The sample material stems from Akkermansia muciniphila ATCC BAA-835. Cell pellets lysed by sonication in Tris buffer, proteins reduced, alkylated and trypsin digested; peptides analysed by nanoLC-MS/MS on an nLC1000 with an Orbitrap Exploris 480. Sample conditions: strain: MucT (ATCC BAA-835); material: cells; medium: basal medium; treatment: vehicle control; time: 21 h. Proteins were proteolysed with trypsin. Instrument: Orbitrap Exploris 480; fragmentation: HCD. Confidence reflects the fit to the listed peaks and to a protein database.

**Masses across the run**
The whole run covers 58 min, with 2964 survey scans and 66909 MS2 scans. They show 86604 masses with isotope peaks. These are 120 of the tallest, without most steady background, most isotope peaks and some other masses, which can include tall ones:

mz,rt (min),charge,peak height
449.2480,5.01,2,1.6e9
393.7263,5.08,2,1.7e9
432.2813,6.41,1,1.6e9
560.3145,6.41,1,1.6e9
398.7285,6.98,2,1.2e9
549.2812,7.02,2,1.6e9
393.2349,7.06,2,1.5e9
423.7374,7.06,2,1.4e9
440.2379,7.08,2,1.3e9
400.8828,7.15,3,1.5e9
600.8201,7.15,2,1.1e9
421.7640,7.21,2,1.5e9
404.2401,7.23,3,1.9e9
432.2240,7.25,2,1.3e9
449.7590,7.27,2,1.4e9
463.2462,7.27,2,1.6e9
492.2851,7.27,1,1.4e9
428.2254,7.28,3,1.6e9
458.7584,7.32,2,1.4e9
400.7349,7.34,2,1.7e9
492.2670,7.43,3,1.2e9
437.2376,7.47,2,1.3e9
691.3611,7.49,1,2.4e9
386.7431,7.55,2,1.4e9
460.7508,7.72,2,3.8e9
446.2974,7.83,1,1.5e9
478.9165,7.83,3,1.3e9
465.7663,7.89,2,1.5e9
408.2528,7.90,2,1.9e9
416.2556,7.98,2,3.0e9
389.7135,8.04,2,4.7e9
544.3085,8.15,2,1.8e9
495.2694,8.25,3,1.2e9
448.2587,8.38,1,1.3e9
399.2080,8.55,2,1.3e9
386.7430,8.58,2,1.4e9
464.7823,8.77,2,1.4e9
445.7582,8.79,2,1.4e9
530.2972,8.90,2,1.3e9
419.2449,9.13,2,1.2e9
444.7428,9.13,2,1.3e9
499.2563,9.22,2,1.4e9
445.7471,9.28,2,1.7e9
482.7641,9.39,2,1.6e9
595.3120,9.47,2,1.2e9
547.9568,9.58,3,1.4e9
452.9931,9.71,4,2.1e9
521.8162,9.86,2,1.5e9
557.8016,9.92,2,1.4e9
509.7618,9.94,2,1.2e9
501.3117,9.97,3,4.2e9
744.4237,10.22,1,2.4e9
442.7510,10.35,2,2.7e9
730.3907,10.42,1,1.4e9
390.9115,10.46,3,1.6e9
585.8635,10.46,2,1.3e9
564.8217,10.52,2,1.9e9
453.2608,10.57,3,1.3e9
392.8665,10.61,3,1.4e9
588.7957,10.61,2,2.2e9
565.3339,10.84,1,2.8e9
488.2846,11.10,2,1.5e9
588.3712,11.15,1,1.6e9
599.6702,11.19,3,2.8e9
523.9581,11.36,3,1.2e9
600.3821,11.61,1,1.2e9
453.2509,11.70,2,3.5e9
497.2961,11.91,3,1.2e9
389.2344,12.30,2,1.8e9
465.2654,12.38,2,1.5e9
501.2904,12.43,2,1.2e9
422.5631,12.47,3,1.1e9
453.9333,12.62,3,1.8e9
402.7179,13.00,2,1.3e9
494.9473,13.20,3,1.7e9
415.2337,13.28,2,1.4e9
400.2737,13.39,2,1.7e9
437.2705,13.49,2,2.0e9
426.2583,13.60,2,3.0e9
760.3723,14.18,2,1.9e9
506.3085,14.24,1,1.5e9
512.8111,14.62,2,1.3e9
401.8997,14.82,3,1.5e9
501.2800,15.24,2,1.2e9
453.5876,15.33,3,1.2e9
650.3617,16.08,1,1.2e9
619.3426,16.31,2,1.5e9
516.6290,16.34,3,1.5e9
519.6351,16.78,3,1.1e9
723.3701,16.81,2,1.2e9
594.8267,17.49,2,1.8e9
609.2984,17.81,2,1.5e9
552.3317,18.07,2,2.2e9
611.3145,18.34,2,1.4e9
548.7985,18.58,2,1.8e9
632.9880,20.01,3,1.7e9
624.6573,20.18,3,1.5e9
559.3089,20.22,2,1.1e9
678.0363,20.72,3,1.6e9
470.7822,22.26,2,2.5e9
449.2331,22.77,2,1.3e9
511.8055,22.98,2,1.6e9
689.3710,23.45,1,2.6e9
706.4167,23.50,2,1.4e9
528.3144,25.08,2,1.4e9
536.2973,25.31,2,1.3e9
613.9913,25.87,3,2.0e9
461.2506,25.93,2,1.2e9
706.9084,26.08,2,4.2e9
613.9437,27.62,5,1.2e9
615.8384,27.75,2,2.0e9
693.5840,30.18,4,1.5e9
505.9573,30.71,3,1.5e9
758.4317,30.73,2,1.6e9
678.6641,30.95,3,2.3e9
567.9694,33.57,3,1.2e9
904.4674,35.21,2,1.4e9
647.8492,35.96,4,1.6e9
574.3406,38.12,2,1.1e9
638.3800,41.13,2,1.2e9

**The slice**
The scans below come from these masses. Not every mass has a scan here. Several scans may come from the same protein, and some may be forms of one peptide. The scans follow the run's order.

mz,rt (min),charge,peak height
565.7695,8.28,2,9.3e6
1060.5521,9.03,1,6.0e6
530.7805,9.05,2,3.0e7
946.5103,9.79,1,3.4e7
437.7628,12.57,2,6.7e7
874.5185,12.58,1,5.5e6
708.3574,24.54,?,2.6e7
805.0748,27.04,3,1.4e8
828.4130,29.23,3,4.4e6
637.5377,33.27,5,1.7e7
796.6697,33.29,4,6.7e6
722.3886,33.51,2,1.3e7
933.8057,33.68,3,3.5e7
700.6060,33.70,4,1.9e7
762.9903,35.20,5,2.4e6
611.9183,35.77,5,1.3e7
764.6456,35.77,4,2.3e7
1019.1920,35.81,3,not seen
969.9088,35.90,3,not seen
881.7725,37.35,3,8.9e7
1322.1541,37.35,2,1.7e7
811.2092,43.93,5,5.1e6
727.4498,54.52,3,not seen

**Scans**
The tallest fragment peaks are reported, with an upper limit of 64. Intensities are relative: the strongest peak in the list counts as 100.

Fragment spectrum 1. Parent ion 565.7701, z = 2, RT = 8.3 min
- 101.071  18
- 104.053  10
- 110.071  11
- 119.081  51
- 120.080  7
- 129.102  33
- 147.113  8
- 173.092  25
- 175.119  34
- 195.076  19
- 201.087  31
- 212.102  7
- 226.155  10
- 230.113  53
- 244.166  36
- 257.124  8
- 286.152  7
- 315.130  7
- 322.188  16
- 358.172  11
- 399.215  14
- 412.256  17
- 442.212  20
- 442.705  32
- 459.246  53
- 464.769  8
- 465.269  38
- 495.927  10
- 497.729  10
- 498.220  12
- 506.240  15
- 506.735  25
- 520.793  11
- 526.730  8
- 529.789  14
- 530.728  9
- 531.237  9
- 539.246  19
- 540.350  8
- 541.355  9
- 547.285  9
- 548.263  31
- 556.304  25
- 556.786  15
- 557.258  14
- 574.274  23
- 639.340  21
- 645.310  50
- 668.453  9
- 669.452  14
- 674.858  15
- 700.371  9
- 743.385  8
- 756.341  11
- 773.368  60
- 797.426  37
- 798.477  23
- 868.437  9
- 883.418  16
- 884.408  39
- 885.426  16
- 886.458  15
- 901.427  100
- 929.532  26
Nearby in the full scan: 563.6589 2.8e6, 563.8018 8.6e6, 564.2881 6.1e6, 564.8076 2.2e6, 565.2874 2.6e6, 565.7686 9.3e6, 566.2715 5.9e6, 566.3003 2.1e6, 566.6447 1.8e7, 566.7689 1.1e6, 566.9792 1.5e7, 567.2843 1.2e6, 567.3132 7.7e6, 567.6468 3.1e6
Putative IDs:
* TQQQADHFR, 99%
Labelled peaks:
- 101.071  18 imm. Q
- 104.053  10 ?
- 110.071  11 imm. H
- 119.081  51 ?
- 120.080  7 imm. F
- 129.102  33 ?
- 147.113  8 ?
- 173.092  25 ?
- 175.119  34 y1
- 195.076  19 ?
- 201.087  31 ?
- 212.102  7 b2-18
- 226.155  10 ?
- 230.113  53 b2
- 244.166  36 ?
- 257.124  8 int(QQ)
- 286.152  7 ?
- 315.130  7 int(QAD)
- 322.188  16 y2
- 358.172  11 b3
- 399.215  14 ?
- 412.256  17 ?
- 442.212  20 ?
- 442.705  32 y7-17(2+)
- 459.246  53 y3
- 464.769  8 ?
- 465.269  38 ?
- 495.927  10 ?
- 497.729  10 ?
- 498.220  12 ?
- 506.240  15 y8-18(2+)
- 506.735  25 y8-17(2+)
- 520.793  11 ?
- 526.730  8 ?
- 529.789  14 ?
- 530.728  9 ?
- 531.237  9 ?
- 539.246  19 ?
- 540.350  8 ?
- 541.355  9 ?
- 547.285  9 ?
- 548.263  31 ?
- 556.304  25 ?
- 556.786  15 ?
- 557.258  14 ?
- 574.274  23 y4
- 639.340  21 ?
- 645.310  50 y5
- 668.453  9 ?
- 669.452  14 ?
- 674.858  15 ?
- 700.371  9 ?
- 743.385  8 ?
- 756.341  11 y6-17
- 773.368  60 y6
- 797.426  37 ?
- 798.477  23 ?
- 868.437  9 ?
- 883.418  16 y7-18
- 884.408  39 y7-17
- 885.426  16 ?
- 886.458  15 ?
- 901.427  100 y7
- 929.532  26 ?

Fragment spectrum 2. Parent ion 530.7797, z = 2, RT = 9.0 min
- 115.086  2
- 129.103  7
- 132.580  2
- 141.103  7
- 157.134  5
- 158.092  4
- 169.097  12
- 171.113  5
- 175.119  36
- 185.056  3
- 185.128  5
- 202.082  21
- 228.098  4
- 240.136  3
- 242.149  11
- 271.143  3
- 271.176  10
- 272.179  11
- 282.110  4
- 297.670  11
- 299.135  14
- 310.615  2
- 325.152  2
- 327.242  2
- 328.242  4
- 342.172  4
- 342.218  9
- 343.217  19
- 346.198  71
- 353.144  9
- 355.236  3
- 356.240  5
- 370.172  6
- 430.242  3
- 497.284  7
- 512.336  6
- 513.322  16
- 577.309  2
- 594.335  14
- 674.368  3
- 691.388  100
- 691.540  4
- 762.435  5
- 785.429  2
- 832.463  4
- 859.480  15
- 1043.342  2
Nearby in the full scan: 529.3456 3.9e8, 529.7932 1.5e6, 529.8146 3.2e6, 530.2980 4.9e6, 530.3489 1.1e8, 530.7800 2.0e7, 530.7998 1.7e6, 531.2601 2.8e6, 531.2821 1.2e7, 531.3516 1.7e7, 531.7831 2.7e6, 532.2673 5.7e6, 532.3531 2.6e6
Putative IDs:
* SNPAPPPQPR, 99%
Labelled peaks:
- 115.086  2 ?
- 129.103  7 ?
- 132.580  2 ?
- 141.103  7 int(PA-28)
- 157.134  5 ?
- 158.092  4 y1-17
- 169.097  12 int(PA)
- 171.113  5 ?
- 175.119  36 y1
- 185.056  3 b2-17
- 185.128  5 ?
- 202.082  21 b2
- 228.098  4 ?
- 240.136  3 ?
- 242.149  11 ?
- 271.143  3 a3
- 271.176  10 ?
- 272.179  11 ?
- 282.110  4 b3-17
- 297.670  11 y5(2+)
- 299.135  14 b3
- 310.615  2 ?
- 325.152  2 ?
- 327.242  2 ?
- 328.242  4 ?
- 342.172  4 ?
- 342.218  9 ?
- 343.217  19 ?
- 346.198  71 y6(2+)
- 353.144  9 b4-17
- 355.236  3 ?
- 356.240  5 ?
- 370.172  6 b4
- 430.242  3 y8(2+)
- 497.284  7 y4
- 512.336  6 ?
- 513.322  16 ?
- 577.309  2 y5-17
- 594.335  14 y5
- 674.368  3 y6-17
- 691.388  100 y6
- 691.540  4 ?
- 762.435  5 ?
- 785.429  2 ?
- 832.463  4 ?
- 859.480  15 y8
- 1043.342  2 ?

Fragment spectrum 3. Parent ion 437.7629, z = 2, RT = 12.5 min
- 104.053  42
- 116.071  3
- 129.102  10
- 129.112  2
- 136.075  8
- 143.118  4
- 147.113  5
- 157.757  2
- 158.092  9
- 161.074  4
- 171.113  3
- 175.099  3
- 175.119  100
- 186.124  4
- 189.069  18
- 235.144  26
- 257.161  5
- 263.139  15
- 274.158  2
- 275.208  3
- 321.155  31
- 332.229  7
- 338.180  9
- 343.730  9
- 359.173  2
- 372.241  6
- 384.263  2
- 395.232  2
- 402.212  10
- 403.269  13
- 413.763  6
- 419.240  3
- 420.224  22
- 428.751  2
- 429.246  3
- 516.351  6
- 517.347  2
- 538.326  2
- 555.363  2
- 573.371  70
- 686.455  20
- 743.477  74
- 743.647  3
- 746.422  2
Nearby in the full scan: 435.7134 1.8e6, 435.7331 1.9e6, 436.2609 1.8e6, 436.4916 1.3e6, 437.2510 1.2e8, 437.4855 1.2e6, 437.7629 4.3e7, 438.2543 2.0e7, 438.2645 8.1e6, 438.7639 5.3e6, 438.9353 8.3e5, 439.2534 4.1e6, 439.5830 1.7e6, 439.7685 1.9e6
Putative IDs:
* MGIGLAGKK, 99%
Labelled peaks:
- 104.053  42 imm. M
- 116.071  3 ?
- 129.102  10 y1-18
- 129.112  2 ?
- 136.075  8 ?
- 143.118  4 int(GI-28)
- 147.113  5 y1
- 157.757  2 ?
- 158.092  9 ?
- 161.074  4 a2
- 171.113  3 int(GI)
- 175.099  3 ?
- 175.119  100 ?
- 186.124  4 int(GK)
- 189.069  18 b2
- 235.144  26 ?
- 257.161  5 int(AGK)
- 263.139  15 ?
- 274.158  2 a3
- 275.208  3 y2
- 321.155  31 ?
- 332.229  7 y3
- 338.180  9 ?
- 343.730  9 y7(2+)
- 359.173  2 b4
- 372.241  6 y8(2+)
- 384.263  2 ?
- 395.232  2 ?
- 402.212  10 ?
- 403.269  13 y4
- 413.763  6 ?
- 419.240  3 ?
- 420.224  22 ?
- 428.751  2 ?
- 429.246  3 p-17(2+)
- 516.351  6 y5
- 517.347  2 ?
- 538.326  2 ?
- 555.363  2 ?
- 573.371  70 y6
- 686.455  20 y7
- 743.477  74 y8
- 743.647  3 ?
- 746.422  2 ?

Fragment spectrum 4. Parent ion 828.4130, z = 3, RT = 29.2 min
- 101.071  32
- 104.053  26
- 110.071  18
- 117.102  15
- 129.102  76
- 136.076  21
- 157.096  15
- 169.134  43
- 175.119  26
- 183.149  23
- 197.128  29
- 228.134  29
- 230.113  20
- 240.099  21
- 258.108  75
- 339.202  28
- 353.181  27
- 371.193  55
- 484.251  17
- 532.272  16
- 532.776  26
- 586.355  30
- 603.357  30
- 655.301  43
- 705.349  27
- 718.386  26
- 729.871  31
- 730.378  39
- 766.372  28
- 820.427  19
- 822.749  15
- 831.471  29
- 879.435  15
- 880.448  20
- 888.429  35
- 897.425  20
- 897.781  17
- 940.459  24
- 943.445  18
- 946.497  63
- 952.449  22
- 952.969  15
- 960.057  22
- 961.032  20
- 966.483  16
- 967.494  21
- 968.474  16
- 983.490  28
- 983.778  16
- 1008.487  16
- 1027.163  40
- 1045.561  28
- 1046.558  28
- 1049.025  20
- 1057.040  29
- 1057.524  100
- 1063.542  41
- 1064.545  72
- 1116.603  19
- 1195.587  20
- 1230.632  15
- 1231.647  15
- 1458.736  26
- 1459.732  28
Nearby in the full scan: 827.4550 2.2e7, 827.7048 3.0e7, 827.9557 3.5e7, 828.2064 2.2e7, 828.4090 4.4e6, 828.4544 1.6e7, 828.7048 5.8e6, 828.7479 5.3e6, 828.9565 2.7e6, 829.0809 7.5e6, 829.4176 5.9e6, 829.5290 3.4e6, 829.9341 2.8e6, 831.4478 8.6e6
Putative IDs:
* QELPLQSNDPMNAVDLDTAQKR, 99%
Labelled peaks:
- 101.071  32 a1
- 104.053  26 imm. M
- 110.071  18 ?
- 117.102  15 ?
- 129.102  76 ?
- 136.076  21 ?
- 157.096  15 ?
- 169.134  43 ?
- 175.119  26 y1
- 183.149  23 ?
- 197.128  29 ?
- 228.134  29 ?
- 230.113  20 a2
- 240.099  21 b2-18
- 258.108  75 b2
- 339.202  28 int(PLQ)
- 353.181  27 b3-18
- 371.193  55 b3
- 484.251  17 ?
- 532.272  16 ?
- 532.776  26 ?
- 586.355  30 ?
- 603.357  30 y5
- 655.301  43 int(PLQSND)
- 705.349  27 ?
- 718.386  26 y6
- 729.871  31 y13(2+)
- 730.378  39 y13(2+)+i
- 766.372  28 ?
- 820.427  19 ?
- 822.749  15 ?
- 831.471  29 y7
- 879.435  15 ?
- 880.448  20 ?
- 888.429  35 ?
- 897.425  20 ?
- 897.781  17 ?
- 940.459  24 ?
- 943.445  18 y17-17(2+)
- 946.497  63 y8
- 952.449  22 ?
- 952.969  15 ?
- 960.057  22 ?
- 961.032  20 ?
- 966.483  16 ?
- 967.494  21 ?
- 968.474  16 ?
- 983.490  28 ?
- 983.778  16 ?
- 1008.487  16 y18(2+)
- 1027.163  40 ?
- 1045.561  28 y9
- 1046.558  28 y9+i
- 1049.025  20 ?
- 1057.040  29 ?
- 1057.524  100 ?
- 1063.542  41 ?
- 1064.545  72 ?
- 1116.603  19 y10
- 1195.587  20 ?
- 1230.632  15 y11
- 1231.647  15 ?
- 1458.736  26 y13
- 1459.732  28 y13+i
Further peaks fit a co-eluting peptide: VQGQAPVKPLPYKPVVSQPVMPSIGAQSFEK (4+), giving b2 228.134, b5 484.251, y7 766.372, y9 966.483, y10 1063.542

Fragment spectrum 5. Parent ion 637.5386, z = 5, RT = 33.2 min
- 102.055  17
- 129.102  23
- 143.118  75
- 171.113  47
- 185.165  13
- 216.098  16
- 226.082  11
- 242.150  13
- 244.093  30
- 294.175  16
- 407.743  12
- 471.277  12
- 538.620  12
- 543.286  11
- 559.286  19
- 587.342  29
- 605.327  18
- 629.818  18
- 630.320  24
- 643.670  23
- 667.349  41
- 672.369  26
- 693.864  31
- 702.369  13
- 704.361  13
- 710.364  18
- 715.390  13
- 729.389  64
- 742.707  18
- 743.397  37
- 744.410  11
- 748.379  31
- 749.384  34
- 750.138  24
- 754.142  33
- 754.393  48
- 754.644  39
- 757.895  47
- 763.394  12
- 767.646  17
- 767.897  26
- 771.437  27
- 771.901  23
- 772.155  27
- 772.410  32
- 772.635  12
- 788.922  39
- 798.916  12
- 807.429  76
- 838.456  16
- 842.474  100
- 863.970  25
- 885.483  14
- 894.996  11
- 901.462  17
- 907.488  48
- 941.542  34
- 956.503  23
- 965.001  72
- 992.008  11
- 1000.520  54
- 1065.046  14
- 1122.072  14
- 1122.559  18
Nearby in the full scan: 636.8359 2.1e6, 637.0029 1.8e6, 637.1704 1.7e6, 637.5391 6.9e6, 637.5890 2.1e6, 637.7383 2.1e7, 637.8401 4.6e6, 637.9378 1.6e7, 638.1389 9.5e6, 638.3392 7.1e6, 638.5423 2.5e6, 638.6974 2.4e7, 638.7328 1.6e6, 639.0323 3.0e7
Putative IDs:
* VASSRLDIVNEADSLVQKTQQQADHFRK, 99%
Labelled peaks:
- 102.055  17 imm. E
- 129.102  23 y1-18
- 143.118  75 a2
- 171.113  47 b2
- 185.165  13 ?
- 216.098  16 int(NE-28)
- 226.082  11 int(NE-18)
- 242.150  13 ?
- 244.093  30 int(NE)
- 294.175  16 y4(2+)
- 407.743  12 ?
- 471.277  12 b9(2+)
- 538.620  12 y13(3+)
- 543.286  11 ?
- 559.286  19 ?
- 587.342  29 y4
- 605.327  18 y15(3+)
- 629.818  18 y10(2+)
- 630.320  24 y10(2+)+i
- 643.670  23 y16(3+)
- 667.349  41 y17(3+)
- 672.369  26 ?
- 693.864  31 y11(2+)
- 702.369  13 y5
- 704.361  13 ?
- 710.364  18 y18(3+)
- 715.390  13 ?
- 729.389  64 b7
- 742.707  18 ?
- 743.397  37 ?
- 744.410  11 ?
- 748.379  31 y19(3+)
- 749.384  34 y12-17(2+)
- 750.138  24 ?
- 754.142  33 ?
- 754.393  48 ?
- 754.644  39 ?
- 757.895  47 y12(2+)
- 763.394  12 ?
- 767.646  17 ?
- 767.897  26 ?
- 771.437  27 ?
- 771.901  23 ?
- 772.155  27 ?
- 772.410  32 ?
- 772.635  12 ?
- 788.922  39 ?
- 798.916  12 y13-17(2+)
- 807.429  76 y13(2+)
- 838.456  16 ?
- 842.474  100 b8
- 863.970  25 y14(2+)
- 885.483  14 ?
- 894.996  11 ?
- 901.462  17 y7
- 907.488  48 y15(2+)
- 941.542  34 b9
- 956.503  23 ?
- 965.001  72 y16(2+)
- 992.008  11 y17-17(2+)
- 1000.520  54 y17(2+)
- 1065.046  14 y18(2+)
- 1122.072  14 y19(2+)
- 1122.559  18 ?

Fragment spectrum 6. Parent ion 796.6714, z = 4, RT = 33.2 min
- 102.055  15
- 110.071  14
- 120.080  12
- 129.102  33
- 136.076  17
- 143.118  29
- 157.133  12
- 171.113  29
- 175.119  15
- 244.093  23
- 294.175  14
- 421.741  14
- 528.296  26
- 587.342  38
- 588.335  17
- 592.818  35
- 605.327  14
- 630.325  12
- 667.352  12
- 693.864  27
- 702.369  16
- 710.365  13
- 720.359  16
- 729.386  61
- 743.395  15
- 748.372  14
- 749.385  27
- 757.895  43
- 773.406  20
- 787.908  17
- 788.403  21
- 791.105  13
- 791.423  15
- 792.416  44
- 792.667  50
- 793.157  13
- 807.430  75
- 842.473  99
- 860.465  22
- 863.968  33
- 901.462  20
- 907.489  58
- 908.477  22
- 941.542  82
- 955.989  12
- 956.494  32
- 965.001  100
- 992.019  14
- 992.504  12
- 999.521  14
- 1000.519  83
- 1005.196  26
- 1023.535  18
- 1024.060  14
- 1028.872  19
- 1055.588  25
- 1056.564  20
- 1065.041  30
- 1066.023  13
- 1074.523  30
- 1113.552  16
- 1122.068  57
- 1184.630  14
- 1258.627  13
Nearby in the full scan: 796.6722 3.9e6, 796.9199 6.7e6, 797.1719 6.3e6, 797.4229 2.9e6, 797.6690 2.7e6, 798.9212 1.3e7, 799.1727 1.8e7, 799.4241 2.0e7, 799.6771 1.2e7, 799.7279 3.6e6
Same neutral mass as scan 5, at another charge and at about the same time. Recurring here: scan 5's y15(3+), y16(2+), y17(2+), y17(3+), y18(2+), y18(3+), y19(2+) and y19(3+).
Putative IDs:
* VASSRLDIVNEADSLVQKTQQQADHFRK, 99%
Labelled peaks:
- 102.055  15 imm. E
- 110.071  14 imm. H
- 120.080  12 imm. F
- 129.102  33 y1-18
- 136.076  17 ?
- 143.118  29 a2
- 157.133  12 ?
- 171.113  29 b2
- 175.119  15 ?
- 244.093  23 int(NE)
- 294.175  14 y4(2+)
- 421.741  14 b8(2+)
- 528.296  26 b10(2+)
- 587.342  38 y4
- 588.335  17 ?
- 592.818  35 b11(2+)
- 605.327  14 y15(3+)
- 630.325  12 ?
- 667.352  12 y17(3+)
- 693.864  27 y11(2+)
- 702.369  16 y5
- 710.365  13 y18(3+)
- 720.359  16 b14-18(2+)
- 729.386  61 b7
- 743.395  15 ?
- 748.372  14 y19(3+)
- 749.385  27 y12-17(2+)
- 757.895  43 y12(2+)
- 773.406  20 y6
- 787.908  17 ?
- 788.403  21 ?
- 791.105  13 ?
- 791.423  15 ?
- 792.416  44 p-17(4+)
- 792.667  50 p-17(4+)+i
- 793.157  13 ?
- 807.430  75 y13(2+)
- 842.473  99 b8
- 860.465  22 ?
- 863.968  33 y14(2+)
- 901.462  20 y7
- 907.489  58 y15(2+)
- 908.477  22 ?
- 941.542  82 b9
- 955.989  12 y16-18(2+)
- 956.494  32 y16-17(2+)
- 965.001  100 y16(2+)
- 992.019  14 ?
- 992.504  12 ?
- 999.521  14 ?
- 1000.519  83 y17(2+)
- 1005.196  26 y26(3+)
- 1023.535  18 ?
- 1024.060  14 ?
- 1028.872  19 y27(3+)
- 1055.588  25 b10
- 1056.564  20 ?
- 1065.041  30 y18(2+)
- 1066.023  13 ?
- 1074.523  30 ?
- 1113.552  16 y19-17(2+)
- 1122.068  57 y19(2+)
- 1184.630  14 b11
- 1258.627  13 y10

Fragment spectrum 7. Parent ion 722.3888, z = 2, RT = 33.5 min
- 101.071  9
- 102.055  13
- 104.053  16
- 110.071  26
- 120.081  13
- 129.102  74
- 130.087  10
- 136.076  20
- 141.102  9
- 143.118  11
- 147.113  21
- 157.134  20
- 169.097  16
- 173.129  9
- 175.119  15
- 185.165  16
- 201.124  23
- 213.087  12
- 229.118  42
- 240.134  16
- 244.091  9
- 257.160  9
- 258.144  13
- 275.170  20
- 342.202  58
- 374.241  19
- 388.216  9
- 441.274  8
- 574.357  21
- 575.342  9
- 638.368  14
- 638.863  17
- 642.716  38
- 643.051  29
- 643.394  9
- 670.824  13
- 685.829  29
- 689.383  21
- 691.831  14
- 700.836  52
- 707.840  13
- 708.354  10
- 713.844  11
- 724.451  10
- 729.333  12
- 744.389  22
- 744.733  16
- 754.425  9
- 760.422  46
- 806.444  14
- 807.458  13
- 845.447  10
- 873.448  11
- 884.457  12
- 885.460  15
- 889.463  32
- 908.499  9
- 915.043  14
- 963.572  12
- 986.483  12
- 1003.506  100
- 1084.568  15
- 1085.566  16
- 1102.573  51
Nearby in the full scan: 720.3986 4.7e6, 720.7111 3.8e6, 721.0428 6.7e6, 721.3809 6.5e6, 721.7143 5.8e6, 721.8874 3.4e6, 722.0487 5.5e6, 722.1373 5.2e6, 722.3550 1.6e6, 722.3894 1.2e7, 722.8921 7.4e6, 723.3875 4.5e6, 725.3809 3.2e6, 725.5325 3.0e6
Putative IDs:
* LDIVNEADSLVQK, 99%
Labelled peaks:
- 101.071  9 imm. Q
- 102.055  13 imm. E
- 104.053  16 ?
- 110.071  26 ?
- 120.081  13 ?
- 129.102  74 y1-18
- 130.087  10 y1-17
- 136.076  20 ?
- 141.102  9 ?
- 143.118  11 ?
- 147.113  21 y1
- 157.134  20 ?
- 169.097  16 ?
- 173.129  9 ?
- 175.119  15 ?
- 185.165  16 ?
- 201.124  23 a2
- 213.087  12 ?
- 229.118  42 b2
- 240.134  16 ?
- 244.091  9 int(NE)
- 257.160  9 y2-18
- 258.144  13 y2-17
- 275.170  20 y2
- 342.202  58 b3
- 374.241  19 y3
- 388.216  9 ?
- 441.274  8 b4
- 574.357  21 y5
- 575.342  9 ?
- 638.368  14 ?
- 638.863  17 ?
- 642.716  38 ?
- 643.051  29 ?
- 643.394  9 ?
- 670.824  13 ?
- 685.829  29 ?
- 689.383  21 y6
- 691.831  14 ?
- 700.836  52 ?
- 707.840  13 ?
- 708.354  10 ?
- 713.844  11 ?
- 724.451  10 ?
- 729.333  12 ?
- 744.389  22 ?
- 744.733  16 ?
- 754.425  9 ?
- 760.422  46 y7
- 806.444  14 ?
- 807.458  13 ?
- 845.447  10 ?
- 873.448  11 ?
- 884.457  12 ?
- 885.460  15 ?
- 889.463  32 y8
- 908.499  9 ?
- 915.043  14 ?
- 963.572  12 ?
- 986.483  12 y9-17
- 1003.506  100 y9
- 1084.568  15 y10-18
- 1085.566  16 y10-18+i
- 1102.573  51 y10

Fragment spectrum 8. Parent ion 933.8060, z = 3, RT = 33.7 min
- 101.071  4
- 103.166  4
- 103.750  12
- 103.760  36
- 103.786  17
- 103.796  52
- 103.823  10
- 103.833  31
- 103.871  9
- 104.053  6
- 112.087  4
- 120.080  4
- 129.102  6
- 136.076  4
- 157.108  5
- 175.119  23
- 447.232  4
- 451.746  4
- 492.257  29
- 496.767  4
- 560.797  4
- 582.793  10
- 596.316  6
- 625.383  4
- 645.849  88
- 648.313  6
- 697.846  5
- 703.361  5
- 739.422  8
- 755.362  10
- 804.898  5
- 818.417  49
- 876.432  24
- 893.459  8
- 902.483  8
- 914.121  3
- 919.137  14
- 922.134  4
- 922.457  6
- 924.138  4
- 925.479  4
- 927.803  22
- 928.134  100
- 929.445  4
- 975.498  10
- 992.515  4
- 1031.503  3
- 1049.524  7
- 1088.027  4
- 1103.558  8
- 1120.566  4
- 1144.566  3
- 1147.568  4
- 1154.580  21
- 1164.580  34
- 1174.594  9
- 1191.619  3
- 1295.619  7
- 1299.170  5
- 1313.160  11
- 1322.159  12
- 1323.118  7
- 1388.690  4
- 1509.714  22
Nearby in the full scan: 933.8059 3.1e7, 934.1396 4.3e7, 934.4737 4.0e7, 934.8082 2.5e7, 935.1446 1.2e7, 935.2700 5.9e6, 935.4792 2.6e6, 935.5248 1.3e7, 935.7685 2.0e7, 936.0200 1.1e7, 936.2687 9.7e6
Putative IDs:
* RLQNLNYFDMVDVAQVGSTRPGYR, 99%
Labelled peaks:
- 101.071  4 imm. Q
- 103.166  4 ?
- 103.750  12 ?
- 103.760  36 ?
- 103.786  17 ?
- 103.796  52 ?
- 103.823  10 ?
- 103.833  31 ?
- 103.871  9 ?
- 104.053  6 imm. M
- 112.087  4 imm. R-17
- 120.080  4 imm. F
- 129.102  6 ?
- 136.076  4 imm. Y
- 157.108  5 y1-18
- 175.119  23 y1
- 447.232  4 y8(2+)
- 451.746  4 b7(2+)
- 492.257  29 y4
- 496.767  4 y9(2+)
- 560.797  4 y10(2+)
- 582.793  10 b9(2+)
- 596.316  6 y11(2+)
- 625.383  4 b5
- 645.849  88 y12(2+)
- 648.313  6 b10(2+)
- 697.846  5 b11(2+)
- 703.361  5 y13(2+)
- 739.422  8 b6
- 755.362  10 b12(2+)
- 804.898  5 b13(2+)
- 818.417  49 y15(2+)
- 876.432  24 y8-17
- 893.459  8 y8
- 902.483  8 b7
- 914.121  3 ?
- 919.137  14 ?
- 922.134  4 ?
- 922.457  6 ?
- 924.138  4 ?
- 925.479  4 ?
- 927.803  22 p-18(3+)
- 928.134  100 p-17(3+)
- 929.445  4 ?
- 975.498  10 y9-17
- 992.515  4 ?
- 1031.503  3 ?
- 1049.524  7 ?
- 1088.027  4 y19(2+)
- 1103.558  8 y10-17
- 1120.566  4 ?
- 1144.566  3 y20(2+)
- 1147.568  4 ?
- 1154.580  21 b20(2+)
- 1164.580  34 b9
- 1174.594  9 y11-17
- 1191.619  3 y11
- 1295.619  7 b10
- 1299.170  5 ?
- 1313.160  11 b23(2+)
- 1322.159  12 y23(2+)
- 1323.118  7 ?
- 1388.690  4 y13-17
- 1509.714  22 b12

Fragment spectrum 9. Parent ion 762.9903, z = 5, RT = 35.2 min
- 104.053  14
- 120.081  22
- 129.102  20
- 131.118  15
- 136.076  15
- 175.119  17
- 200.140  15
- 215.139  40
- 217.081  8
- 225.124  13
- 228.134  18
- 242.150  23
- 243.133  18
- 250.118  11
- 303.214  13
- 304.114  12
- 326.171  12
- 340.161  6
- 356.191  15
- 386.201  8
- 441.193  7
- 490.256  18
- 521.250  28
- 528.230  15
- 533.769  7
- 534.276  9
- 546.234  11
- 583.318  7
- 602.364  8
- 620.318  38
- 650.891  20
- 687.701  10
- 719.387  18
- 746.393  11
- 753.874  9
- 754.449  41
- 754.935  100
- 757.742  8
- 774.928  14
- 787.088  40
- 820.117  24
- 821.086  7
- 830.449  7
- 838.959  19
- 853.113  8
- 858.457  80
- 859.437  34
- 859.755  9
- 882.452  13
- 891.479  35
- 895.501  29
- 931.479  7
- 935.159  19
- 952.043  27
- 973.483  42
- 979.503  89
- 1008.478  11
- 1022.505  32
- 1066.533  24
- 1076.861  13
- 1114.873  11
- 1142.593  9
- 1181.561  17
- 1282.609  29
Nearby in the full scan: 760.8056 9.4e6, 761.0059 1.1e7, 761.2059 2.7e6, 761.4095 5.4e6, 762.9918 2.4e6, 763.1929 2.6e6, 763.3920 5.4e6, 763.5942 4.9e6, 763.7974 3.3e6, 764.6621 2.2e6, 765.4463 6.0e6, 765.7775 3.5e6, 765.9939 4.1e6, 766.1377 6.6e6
Putative IDs:
* LQNLNYFDMVDVAQVGSTRPGYRDINIEVAEKR, 99%
Labelled peaks:
- 104.053  14 imm. M
- 120.081  22 imm. F
- 129.102  20 ?
- 131.118  15 ?
- 136.076  15 imm. Y
- 175.119  17 y1
- 200.140  15 ?
- 215.139  40 ?
- 217.081  8 ?
- 225.124  13 b2-17
- 228.134  18 ?
- 242.150  23 b2
- 243.133  18 ?
- 250.118  11 ?
- 303.214  13 y2
- 304.114  12 ?
- 326.171  12 ?
- 340.161  6 ?
- 356.191  15 b3
- 386.201  8 ?
- 441.193  7 ?
- 490.256  18 ?
- 521.250  28 ?
- 528.230  15 ?
- 533.769  7 ?
- 534.276  9 ?
- 546.234  11 ?
- 583.318  7 b5
- 602.364  8 y5
- 620.318  38 ?
- 650.891  20 ?
- 687.701  10 y18(3+)
- 719.387  18 ?
- 746.393  11 b6
- 753.874  9 ?
- 754.449  41 ?
- 754.935  100 ?
- 757.742  8 ?
- 774.928  14 ?
- 787.088  40 y21(3+)
- 820.117  24 y22(3+)
- 821.086  7 ?
- 830.449  7 y14(2+)
- 838.959  19 ?
- 853.113  8 ?
- 858.457  80 y23(3+)
- 859.437  34 ?
- 859.755  9 ?
- 882.452  13 ?
- 891.479  35 y24(3+)
- 895.501  29 ?
- 931.479  7 ?
- 935.159  19 y25(3+)
- 952.043  27 ?
- 973.483  42 y26(3+)
- 979.503  89 ?
- 1008.478  11 b8
- 1022.505  32 y27(3+)
- 1066.533  24 ?
- 1076.861  13 y28(3+)
- 1114.873  11 y29(3+)
- 1142.593  9 ?
- 1181.561  17 ?
- 1282.609  29 ?

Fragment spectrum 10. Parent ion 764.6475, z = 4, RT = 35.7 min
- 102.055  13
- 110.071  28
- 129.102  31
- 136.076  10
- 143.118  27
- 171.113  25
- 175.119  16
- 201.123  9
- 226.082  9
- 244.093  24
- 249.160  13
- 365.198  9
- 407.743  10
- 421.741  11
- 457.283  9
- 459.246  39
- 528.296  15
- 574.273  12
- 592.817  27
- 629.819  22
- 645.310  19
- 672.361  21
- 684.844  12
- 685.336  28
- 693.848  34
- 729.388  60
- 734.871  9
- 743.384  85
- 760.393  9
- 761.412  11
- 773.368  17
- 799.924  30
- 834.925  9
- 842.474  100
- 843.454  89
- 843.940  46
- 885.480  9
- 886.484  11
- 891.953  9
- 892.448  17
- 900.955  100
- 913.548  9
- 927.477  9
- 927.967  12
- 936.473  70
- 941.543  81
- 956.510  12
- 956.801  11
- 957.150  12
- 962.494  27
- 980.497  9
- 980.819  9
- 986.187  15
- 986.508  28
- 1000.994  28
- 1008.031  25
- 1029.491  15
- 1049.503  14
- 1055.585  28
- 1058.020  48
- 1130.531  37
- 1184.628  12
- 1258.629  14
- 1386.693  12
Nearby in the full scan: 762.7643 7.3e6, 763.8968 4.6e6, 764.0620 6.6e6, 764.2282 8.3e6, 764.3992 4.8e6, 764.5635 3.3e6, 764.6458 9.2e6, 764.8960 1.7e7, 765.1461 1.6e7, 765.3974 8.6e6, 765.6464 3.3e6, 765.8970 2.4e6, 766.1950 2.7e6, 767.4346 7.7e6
Relative to scan 6, this peptide measures about 128.10 Da lighter. Shared peaks include that scan's b7, b8, b8(2+), b9, b10, b10(2+), b11 and b11(2+). Moved by the same mass: scan 6's y4 to 459.246 (y3 here), y5 to 574.273 (y4 here), y6 to 645.310 (y5 here), y7 to 773.368 (y6 here), y10 to 1130.531 (y9 here).
Putative IDs:
* VASSRLDIVNEADSLVQKTQQQADHFR, 99%
Labelled peaks:
- 102.055  13 imm. E
- 110.071  28 imm. H
- 129.102  31 ?
- 136.076  10 ?
- 143.118  27 a2
- 171.113  25 b2
- 175.119  16 y1
- 201.123  9 int(SL)
- 226.082  9 int(NE-18)
- 244.093  24 int(NE)
- 249.160  13 ?
- 365.198  9 b7(2+)
- 407.743  10 ?
- 421.741  11 b8(2+)
- 457.283  9 ?
- 459.246  39 y3
- 528.296  15 b10(2+)
- 574.273  12 y4
- 592.817  27 b11(2+)
- 629.819  22 y10(2+)
- 645.310  19 y5
- 672.361  21 ?
- 684.844  12 y11-18(2+)
- 685.336  28 y11-17(2+)
- 693.848  34 y11(2+)
- 729.388  60 b7
- 734.871  9 y12-17(2+)
- 743.384  85 y12(2+)
- 760.393  9 p-17(4+)
- 761.412  11 ?
- 773.368  17 y6
- 799.924  30 y13(2+)
- 834.925  9 y14-17(2+)
- 842.474  100 b8
- 843.454  89 ?
- 843.940  46 ?
- 885.480  9 ?
- 886.484  11 ?
- 891.953  9 y15-18(2+)
- 892.448  17 y15-17(2+)
- 900.955  100 y15(2+)
- 913.548  9 a9
- 927.477  9 ?
- 927.967  12 y16-17(2+)
- 936.473  70 y16(2+)
- 941.543  81 b9
- 956.510  12 ?
- 956.801  11 ?
- 957.150  12 ?
- 962.494  27 y25(3+)
- 980.497  9 ?
- 980.819  9 ?
- 986.187  15 ?
- 986.508  28 ?
- 1000.994  28 y17(2+)
- 1008.031  25 ?
- 1029.491  15 y8
- 1049.503  14 y18-17(2+)
- 1055.585  28 b10
- 1058.020  48 y18(2+)
- 1130.531  37 y9
- 1184.628  12 b11
- 1258.629  14 y10
- 1386.693  12 y11

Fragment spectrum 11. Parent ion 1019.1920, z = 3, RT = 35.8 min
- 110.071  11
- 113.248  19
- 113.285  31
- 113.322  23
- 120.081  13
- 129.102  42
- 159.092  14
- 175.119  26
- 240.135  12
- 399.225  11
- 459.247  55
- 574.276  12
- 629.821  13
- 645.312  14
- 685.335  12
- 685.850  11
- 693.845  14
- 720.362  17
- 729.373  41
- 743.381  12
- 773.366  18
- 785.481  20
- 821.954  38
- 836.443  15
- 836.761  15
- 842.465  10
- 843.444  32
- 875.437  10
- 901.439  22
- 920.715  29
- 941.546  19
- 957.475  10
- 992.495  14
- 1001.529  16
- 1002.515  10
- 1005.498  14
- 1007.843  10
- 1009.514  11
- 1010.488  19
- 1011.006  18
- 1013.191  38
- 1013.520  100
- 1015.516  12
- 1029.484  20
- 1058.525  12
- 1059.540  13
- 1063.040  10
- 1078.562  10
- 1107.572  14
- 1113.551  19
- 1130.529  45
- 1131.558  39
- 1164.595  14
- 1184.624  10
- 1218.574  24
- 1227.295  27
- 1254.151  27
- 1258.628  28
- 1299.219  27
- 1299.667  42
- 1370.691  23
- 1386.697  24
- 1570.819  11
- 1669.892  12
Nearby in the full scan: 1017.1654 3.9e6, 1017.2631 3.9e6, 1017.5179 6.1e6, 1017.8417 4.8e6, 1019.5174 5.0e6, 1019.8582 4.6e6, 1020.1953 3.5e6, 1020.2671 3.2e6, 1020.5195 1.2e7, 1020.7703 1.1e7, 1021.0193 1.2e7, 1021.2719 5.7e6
The same neutral mass as scan 10, in a different charge state and at about the same time. The peaks in common include that scan's y6, y8, y9, y10, y10(2+), y11, y11(2+) and y12(2+).
Putative IDs:
* VASSRLDIVNEADSLVQKTQQQADHFR, 98%
Labelled peaks:
- 110.071  11 imm. H
- 113.248  19 ?
- 113.285  31 ?
- 113.322  23 ?
- 120.081  13 imm. F
- 129.102  42 ?
- 159.092  14 ?
- 175.119  26 y1
- 240.135  12 b3-18
- 399.225  11 ?
- 459.247  55 y3
- 574.276  12 y4
- 629.821  13 y10(2+)
- 645.312  14 y5
- 685.335  12 y11-17(2+)
- 685.850  11 b13(2+)
- 693.845  14 y11(2+)
- 720.362  17 b14-18(2+)
- 729.373  41 b14(2+)
- 743.381  12 y12(2+)
- 773.366  18 y6
- 785.481  20 ?
- 821.954  38 ?
- 836.443  15 ?
- 836.761  15 ?
- 842.465  10 b8
- 843.444  32 y14(2+)
- 875.437  10 ?
- 901.439  22 y7
- 920.715  29 ?
- 941.546  19 b9
- 957.475  10 ?
- 992.495  14 y17-17(2+)
- 1001.529  16 ?
- 1002.515  10 ?
- 1005.498  14 ?
- 1007.843  10 ?
- 1009.514  11 ?
- 1010.488  19 ?
- 1011.006  18 ?
- 1013.191  38 p-18(3+)
- 1013.520  100 p-17(3+)
- 1015.516  12 ?
- 1029.484  20 y8
- 1058.525  12 ?
- 1059.540  13 ?
- 1063.040  10 ?
- 1078.562  10 ?
- 1107.572  14 ?
- 1113.551  19 ?
- 1130.529  45 y9
- 1131.558  39 ?
- 1164.595  14 ?
- 1184.624  10 b11
- 1218.574  24 ?
- 1227.295  27 ?
- 1254.151  27 ?
- 1258.628  28 y10
- 1299.219  27 ?
- 1299.667  42 ?
- 1370.691  23 b13
- 1386.697  24 y11
- 1570.819  11 b15
- 1669.892  12 b16

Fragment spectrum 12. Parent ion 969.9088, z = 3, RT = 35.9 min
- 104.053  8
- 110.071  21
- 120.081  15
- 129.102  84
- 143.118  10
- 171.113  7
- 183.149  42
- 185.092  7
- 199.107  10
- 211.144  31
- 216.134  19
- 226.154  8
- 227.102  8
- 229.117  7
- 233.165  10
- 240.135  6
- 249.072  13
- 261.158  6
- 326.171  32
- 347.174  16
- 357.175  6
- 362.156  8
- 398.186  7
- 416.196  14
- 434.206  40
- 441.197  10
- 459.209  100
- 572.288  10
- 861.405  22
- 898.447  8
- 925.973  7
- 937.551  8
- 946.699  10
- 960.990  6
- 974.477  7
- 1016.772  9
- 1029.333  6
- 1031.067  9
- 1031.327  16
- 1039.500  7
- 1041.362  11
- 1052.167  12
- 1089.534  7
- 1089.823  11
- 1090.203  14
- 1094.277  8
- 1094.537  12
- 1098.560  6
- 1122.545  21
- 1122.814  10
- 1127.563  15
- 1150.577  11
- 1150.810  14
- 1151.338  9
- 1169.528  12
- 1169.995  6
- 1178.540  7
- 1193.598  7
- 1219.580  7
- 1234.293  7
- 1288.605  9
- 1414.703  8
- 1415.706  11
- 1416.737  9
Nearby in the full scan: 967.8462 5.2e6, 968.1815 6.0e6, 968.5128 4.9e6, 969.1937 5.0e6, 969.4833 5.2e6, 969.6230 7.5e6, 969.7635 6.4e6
Putative IDs: unidentified

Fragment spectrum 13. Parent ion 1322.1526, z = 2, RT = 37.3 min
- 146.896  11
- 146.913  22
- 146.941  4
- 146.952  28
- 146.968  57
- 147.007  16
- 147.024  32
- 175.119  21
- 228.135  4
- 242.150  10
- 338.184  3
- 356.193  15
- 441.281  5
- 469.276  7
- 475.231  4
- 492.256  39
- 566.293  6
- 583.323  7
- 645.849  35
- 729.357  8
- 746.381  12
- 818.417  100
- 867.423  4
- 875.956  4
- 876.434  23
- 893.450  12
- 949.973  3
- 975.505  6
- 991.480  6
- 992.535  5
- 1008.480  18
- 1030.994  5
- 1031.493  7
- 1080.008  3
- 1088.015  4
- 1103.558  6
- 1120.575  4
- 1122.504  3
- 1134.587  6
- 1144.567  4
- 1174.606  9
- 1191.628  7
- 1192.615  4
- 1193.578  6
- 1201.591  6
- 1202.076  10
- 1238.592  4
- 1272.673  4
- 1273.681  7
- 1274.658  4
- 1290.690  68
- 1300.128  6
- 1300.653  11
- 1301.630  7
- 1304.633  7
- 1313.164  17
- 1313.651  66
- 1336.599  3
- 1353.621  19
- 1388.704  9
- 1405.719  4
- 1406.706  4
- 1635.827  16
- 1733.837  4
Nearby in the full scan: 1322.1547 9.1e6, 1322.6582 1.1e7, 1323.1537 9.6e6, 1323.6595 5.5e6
Against scan 8, the neutral mass is about 156.11 Da lighter. Shared peaks include scan 8's y1, y4, y11, y12(2+), y15(2+), y19(2+) and y20(2+). Shifted by that mass: that scan's b5 to 469.276 (b4 here), b6 to 583.323 (b5 here), b7 to 746.381 (b6 here), b9 to 1008.480 (b8 here), b12 to 1353.621 (b11 here).
Putative IDs:
* LQNLNYFDMVDVAQVGSTRPGYR, 99%
Labelled peaks:
- 146.896  11 ?
- 146.913  22 ?
- 146.941  4 ?
- 146.952  28 ?
- 146.968  57 ?
- 147.007  16 ?
- 147.024  32 ?
- 175.119  21 y1
- 228.135  4 int(NL)
- 242.150  10 b2
- 338.184  3 y2
- 356.193  15 b3
- 441.281  5 a4
- 469.276  7 b4
- 475.231  4 y4-17
- 492.256  39 y4
- 566.293  6 b5-17
- 583.323  7 b5
- 645.849  35 y12(2+)
- 729.357  8 b6-17
- 746.381  12 b6
- 818.417  100 y15(2+)
- 867.423  4 y16-17(2+)
- 875.956  4 ?
- 876.434  23 b7-17
- 893.450  12 b7
- 949.973  3 ?
- 975.505  6 y9-17
- 991.480  6 ?
- 992.535  5 y9
- 1008.480  18 b8
- 1030.994  5 y18(2+)
- 1031.493  7 y18(2+)+i
- 1080.008  3 ?
- 1088.015  4 y19(2+)
- 1103.558  6 y10-17
- 1120.575  4 y10
- 1122.504  3 b9-17
- 1134.587  6 ?
- 1144.567  4 y20(2+)
- 1174.606  9 y11-17
- 1191.628  7 y11
- 1192.615  4 ?
- 1193.578  6 ?
- 1201.591  6 y21(2+)
- 1202.076  10 ?
- 1238.592  4 b10
- 1272.673  4 y12-18
- 1273.681  7 y12-17
- 1274.658  4 ?
- 1290.690  68 y12
- 1300.128  6 ?
- 1300.653  11 ?
- 1301.630  7 ?
- 1304.633  7 ?
- 1313.164  17 p-18(2+)
- 1313.651  66 p-17(2+)
- 1336.599  3 b11-17
- 1353.621  19 b11
- 1388.704  9 y13-17
- 1405.719  4 y13
- 1406.706  4 ?
- 1635.827  16 y15
- 1733.837  4 b15-17

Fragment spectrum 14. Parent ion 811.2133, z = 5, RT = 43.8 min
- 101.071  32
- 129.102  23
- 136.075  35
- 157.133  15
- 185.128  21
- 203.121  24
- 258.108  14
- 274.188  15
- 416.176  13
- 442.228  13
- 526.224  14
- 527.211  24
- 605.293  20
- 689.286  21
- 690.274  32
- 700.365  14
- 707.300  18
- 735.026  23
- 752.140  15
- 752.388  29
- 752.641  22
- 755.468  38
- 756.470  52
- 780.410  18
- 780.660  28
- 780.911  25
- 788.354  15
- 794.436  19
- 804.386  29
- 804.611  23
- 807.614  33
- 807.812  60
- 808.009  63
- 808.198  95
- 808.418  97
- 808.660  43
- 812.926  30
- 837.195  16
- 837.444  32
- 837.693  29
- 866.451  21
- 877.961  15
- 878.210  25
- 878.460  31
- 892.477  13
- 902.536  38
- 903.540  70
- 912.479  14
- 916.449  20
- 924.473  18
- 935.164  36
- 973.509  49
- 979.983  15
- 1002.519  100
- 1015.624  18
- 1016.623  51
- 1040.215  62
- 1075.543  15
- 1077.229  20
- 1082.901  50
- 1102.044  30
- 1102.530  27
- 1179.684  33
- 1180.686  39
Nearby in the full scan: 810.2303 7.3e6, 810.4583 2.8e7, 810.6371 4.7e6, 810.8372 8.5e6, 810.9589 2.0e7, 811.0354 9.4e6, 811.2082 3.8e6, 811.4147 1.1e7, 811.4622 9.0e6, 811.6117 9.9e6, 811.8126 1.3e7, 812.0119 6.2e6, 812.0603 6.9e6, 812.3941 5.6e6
Putative IDs: no confident match
Seems to contain ions of: IAEQYIFPAVDILK (2+), giving b2 185.128, b4 442.228, b5 605.293, y7 755.468, y8 902.536, y9 1015.624

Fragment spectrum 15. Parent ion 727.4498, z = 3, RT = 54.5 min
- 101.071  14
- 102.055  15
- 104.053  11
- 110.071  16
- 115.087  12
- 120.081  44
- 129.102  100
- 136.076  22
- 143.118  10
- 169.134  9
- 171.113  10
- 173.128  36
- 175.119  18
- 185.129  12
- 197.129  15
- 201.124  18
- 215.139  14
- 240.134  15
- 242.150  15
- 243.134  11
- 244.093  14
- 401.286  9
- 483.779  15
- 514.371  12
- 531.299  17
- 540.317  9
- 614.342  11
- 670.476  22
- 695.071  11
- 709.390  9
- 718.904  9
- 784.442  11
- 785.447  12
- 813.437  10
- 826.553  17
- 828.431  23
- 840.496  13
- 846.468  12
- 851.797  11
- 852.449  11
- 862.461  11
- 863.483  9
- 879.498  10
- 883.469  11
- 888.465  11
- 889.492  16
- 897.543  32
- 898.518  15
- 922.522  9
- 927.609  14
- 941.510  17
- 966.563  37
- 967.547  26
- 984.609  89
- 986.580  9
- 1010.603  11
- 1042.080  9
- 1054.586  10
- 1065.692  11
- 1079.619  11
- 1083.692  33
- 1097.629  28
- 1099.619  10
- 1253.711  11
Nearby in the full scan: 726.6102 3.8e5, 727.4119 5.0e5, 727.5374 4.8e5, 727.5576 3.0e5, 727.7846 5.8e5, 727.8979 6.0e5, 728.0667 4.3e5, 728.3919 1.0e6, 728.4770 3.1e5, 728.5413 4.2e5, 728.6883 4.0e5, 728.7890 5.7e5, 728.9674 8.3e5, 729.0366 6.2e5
Putative IDs:
* KAMSLPVIGSIVGTVGGVLLIR, 90%
Labelled peaks:
- 101.071  14 ?
- 102.055  15 ?
- 104.053  11 imm. M
- 110.071  16 ?
- 115.087  12 ?
- 120.081  44 ?
- 129.102  100 ?
- 136.076  22 ?
- 143.118  10 ?
- 169.134  9 ?
- 171.113  10 ?
- 173.128  36 ?
- 175.119  18 y1
- 185.129  12 ?
- 197.129  15 ?
- 201.124  18 ?
- 215.139  14 ?
- 240.134  15 ?
- 242.150  15 ?
- 243.134  11 ?
- 244.093  14 ?
- 401.286  9 y3
- 483.779  15 b10-18(2+)
- 514.371  12 y4
- 531.299  17 b5
- 540.317  9 b11-18(2+)
- 614.342  11 ?
- 670.476  22 ?
- 695.071  11 ?
- 709.390  9 ?
- 718.904  9 b15-17(2+)
- 784.442  11 b17(2+)
- 785.447  12 ?
- 813.437  10 ?
- 826.553  17 y8
- 828.431  23 ?
- 840.496  13 b8
- 846.468  12 ?
- 851.797  11 ?
- 852.449  11 ?
- 862.461  11 ?
- 863.483  9 ?
- 879.498  10 b9-18
- 883.469  11 ?
- 888.465  11 ?
- 889.492  16 ?
- 897.543  32 ?
- 898.518  15 ?
- 922.522  9 ?
- 927.609  14 y9
- 941.510  17 ?
- 966.563  37 b10-18
- 967.547  26 b10-17
- 984.609  89 y10
- 986.580  9 ?
- 1010.603  11 ?
- 1042.080  9 ?
- 1054.586  10 ?
- 1065.692  11 y11-18
- 1079.619  11 b11-18
- 1083.692  33 y11
- 1097.629  28 b11
- 1099.619  10 ?
- 1253.711  11 b13

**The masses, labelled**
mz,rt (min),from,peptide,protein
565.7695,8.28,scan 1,TQQQADHFR,Uncharacterized protein (B2ULW4)
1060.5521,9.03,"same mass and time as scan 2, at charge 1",SNPAPPPQPR,Uncharacterized protein (B2ULW4)
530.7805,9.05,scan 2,SNPAPPPQPR,Uncharacterized protein (B2ULW4)
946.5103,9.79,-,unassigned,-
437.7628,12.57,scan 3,MGIGLAGKK,Uncharacterized protein (B2ULW4)
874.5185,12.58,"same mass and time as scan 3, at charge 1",MGIGLAGKK,Uncharacterized protein (B2ULW4)
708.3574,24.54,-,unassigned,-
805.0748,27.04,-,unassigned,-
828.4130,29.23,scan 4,QELPLQSNDPMNAVDLDTAQKR,Outer membrane protein assembly factor BamA (B2UQZ4)
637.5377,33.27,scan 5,VASSRLDIVNEADSLVQKTQQQADHFRK,Uncharacterized protein (B2ULW4)
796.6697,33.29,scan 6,VASSRLDIVNEADSLVQKTQQQADHFRK,Uncharacterized protein (B2ULW4)
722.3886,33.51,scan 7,LDIVNEADSLVQK,Uncharacterized protein (B2ULW4)
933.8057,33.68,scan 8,RLQNLNYFDMVDVAQVGSTRPGYR,Outer membrane protein assembly factor BamA (B2UQZ4)
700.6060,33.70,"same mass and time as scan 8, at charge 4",RLQNLNYFDMVDVAQVGSTRPGYR,Outer membrane protein assembly factor BamA (B2UQZ4)
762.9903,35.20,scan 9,LQNLNYFDMVDVAQVGSTRPGYRDINIEVAEKR,Outer membrane protein assembly factor BamA (B2UQZ4)
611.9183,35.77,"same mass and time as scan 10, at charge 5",VASSRLDIVNEADSLVQKTQQQADHFR,Uncharacterized protein (B2ULW4)
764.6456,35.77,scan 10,VASSRLDIVNEADSLVQKTQQQADHFR,Uncharacterized protein (B2ULW4)
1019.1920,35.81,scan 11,VASSRLDIVNEADSLVQKTQQQADHFR,Uncharacterized protein (B2ULW4)
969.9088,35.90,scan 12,unassigned,-
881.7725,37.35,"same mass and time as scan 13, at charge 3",LQNLNYFDMVDVAQVGSTRPGYR,Outer membrane protein assembly factor BamA (B2UQZ4)
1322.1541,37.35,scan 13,LQNLNYFDMVDVAQVGSTRPGYR,Outer membrane protein assembly factor BamA (B2UQZ4)
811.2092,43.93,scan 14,unassigned,-
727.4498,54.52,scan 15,KAMSLPVIGSIVGTVGGVLLIR,Uncharacterized protein (B2ULW4)

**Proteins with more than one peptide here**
- Scans 1, 2, 3, 5, 6, 7, 10, 11 and 15: 7 peptides of Uncharacterized protein (Amuc_0164, B2ULW4). These scans cover residues 3-30, 34-55, 62-71 and 100-108 of its 114 residues.
- Scans 4, 8, 9 and 13: 4 peptides of Outer membrane protein assembly factor BamA (Amuc_1053, B2UQZ4). These scans cover residues 417-471 of its 807 residues.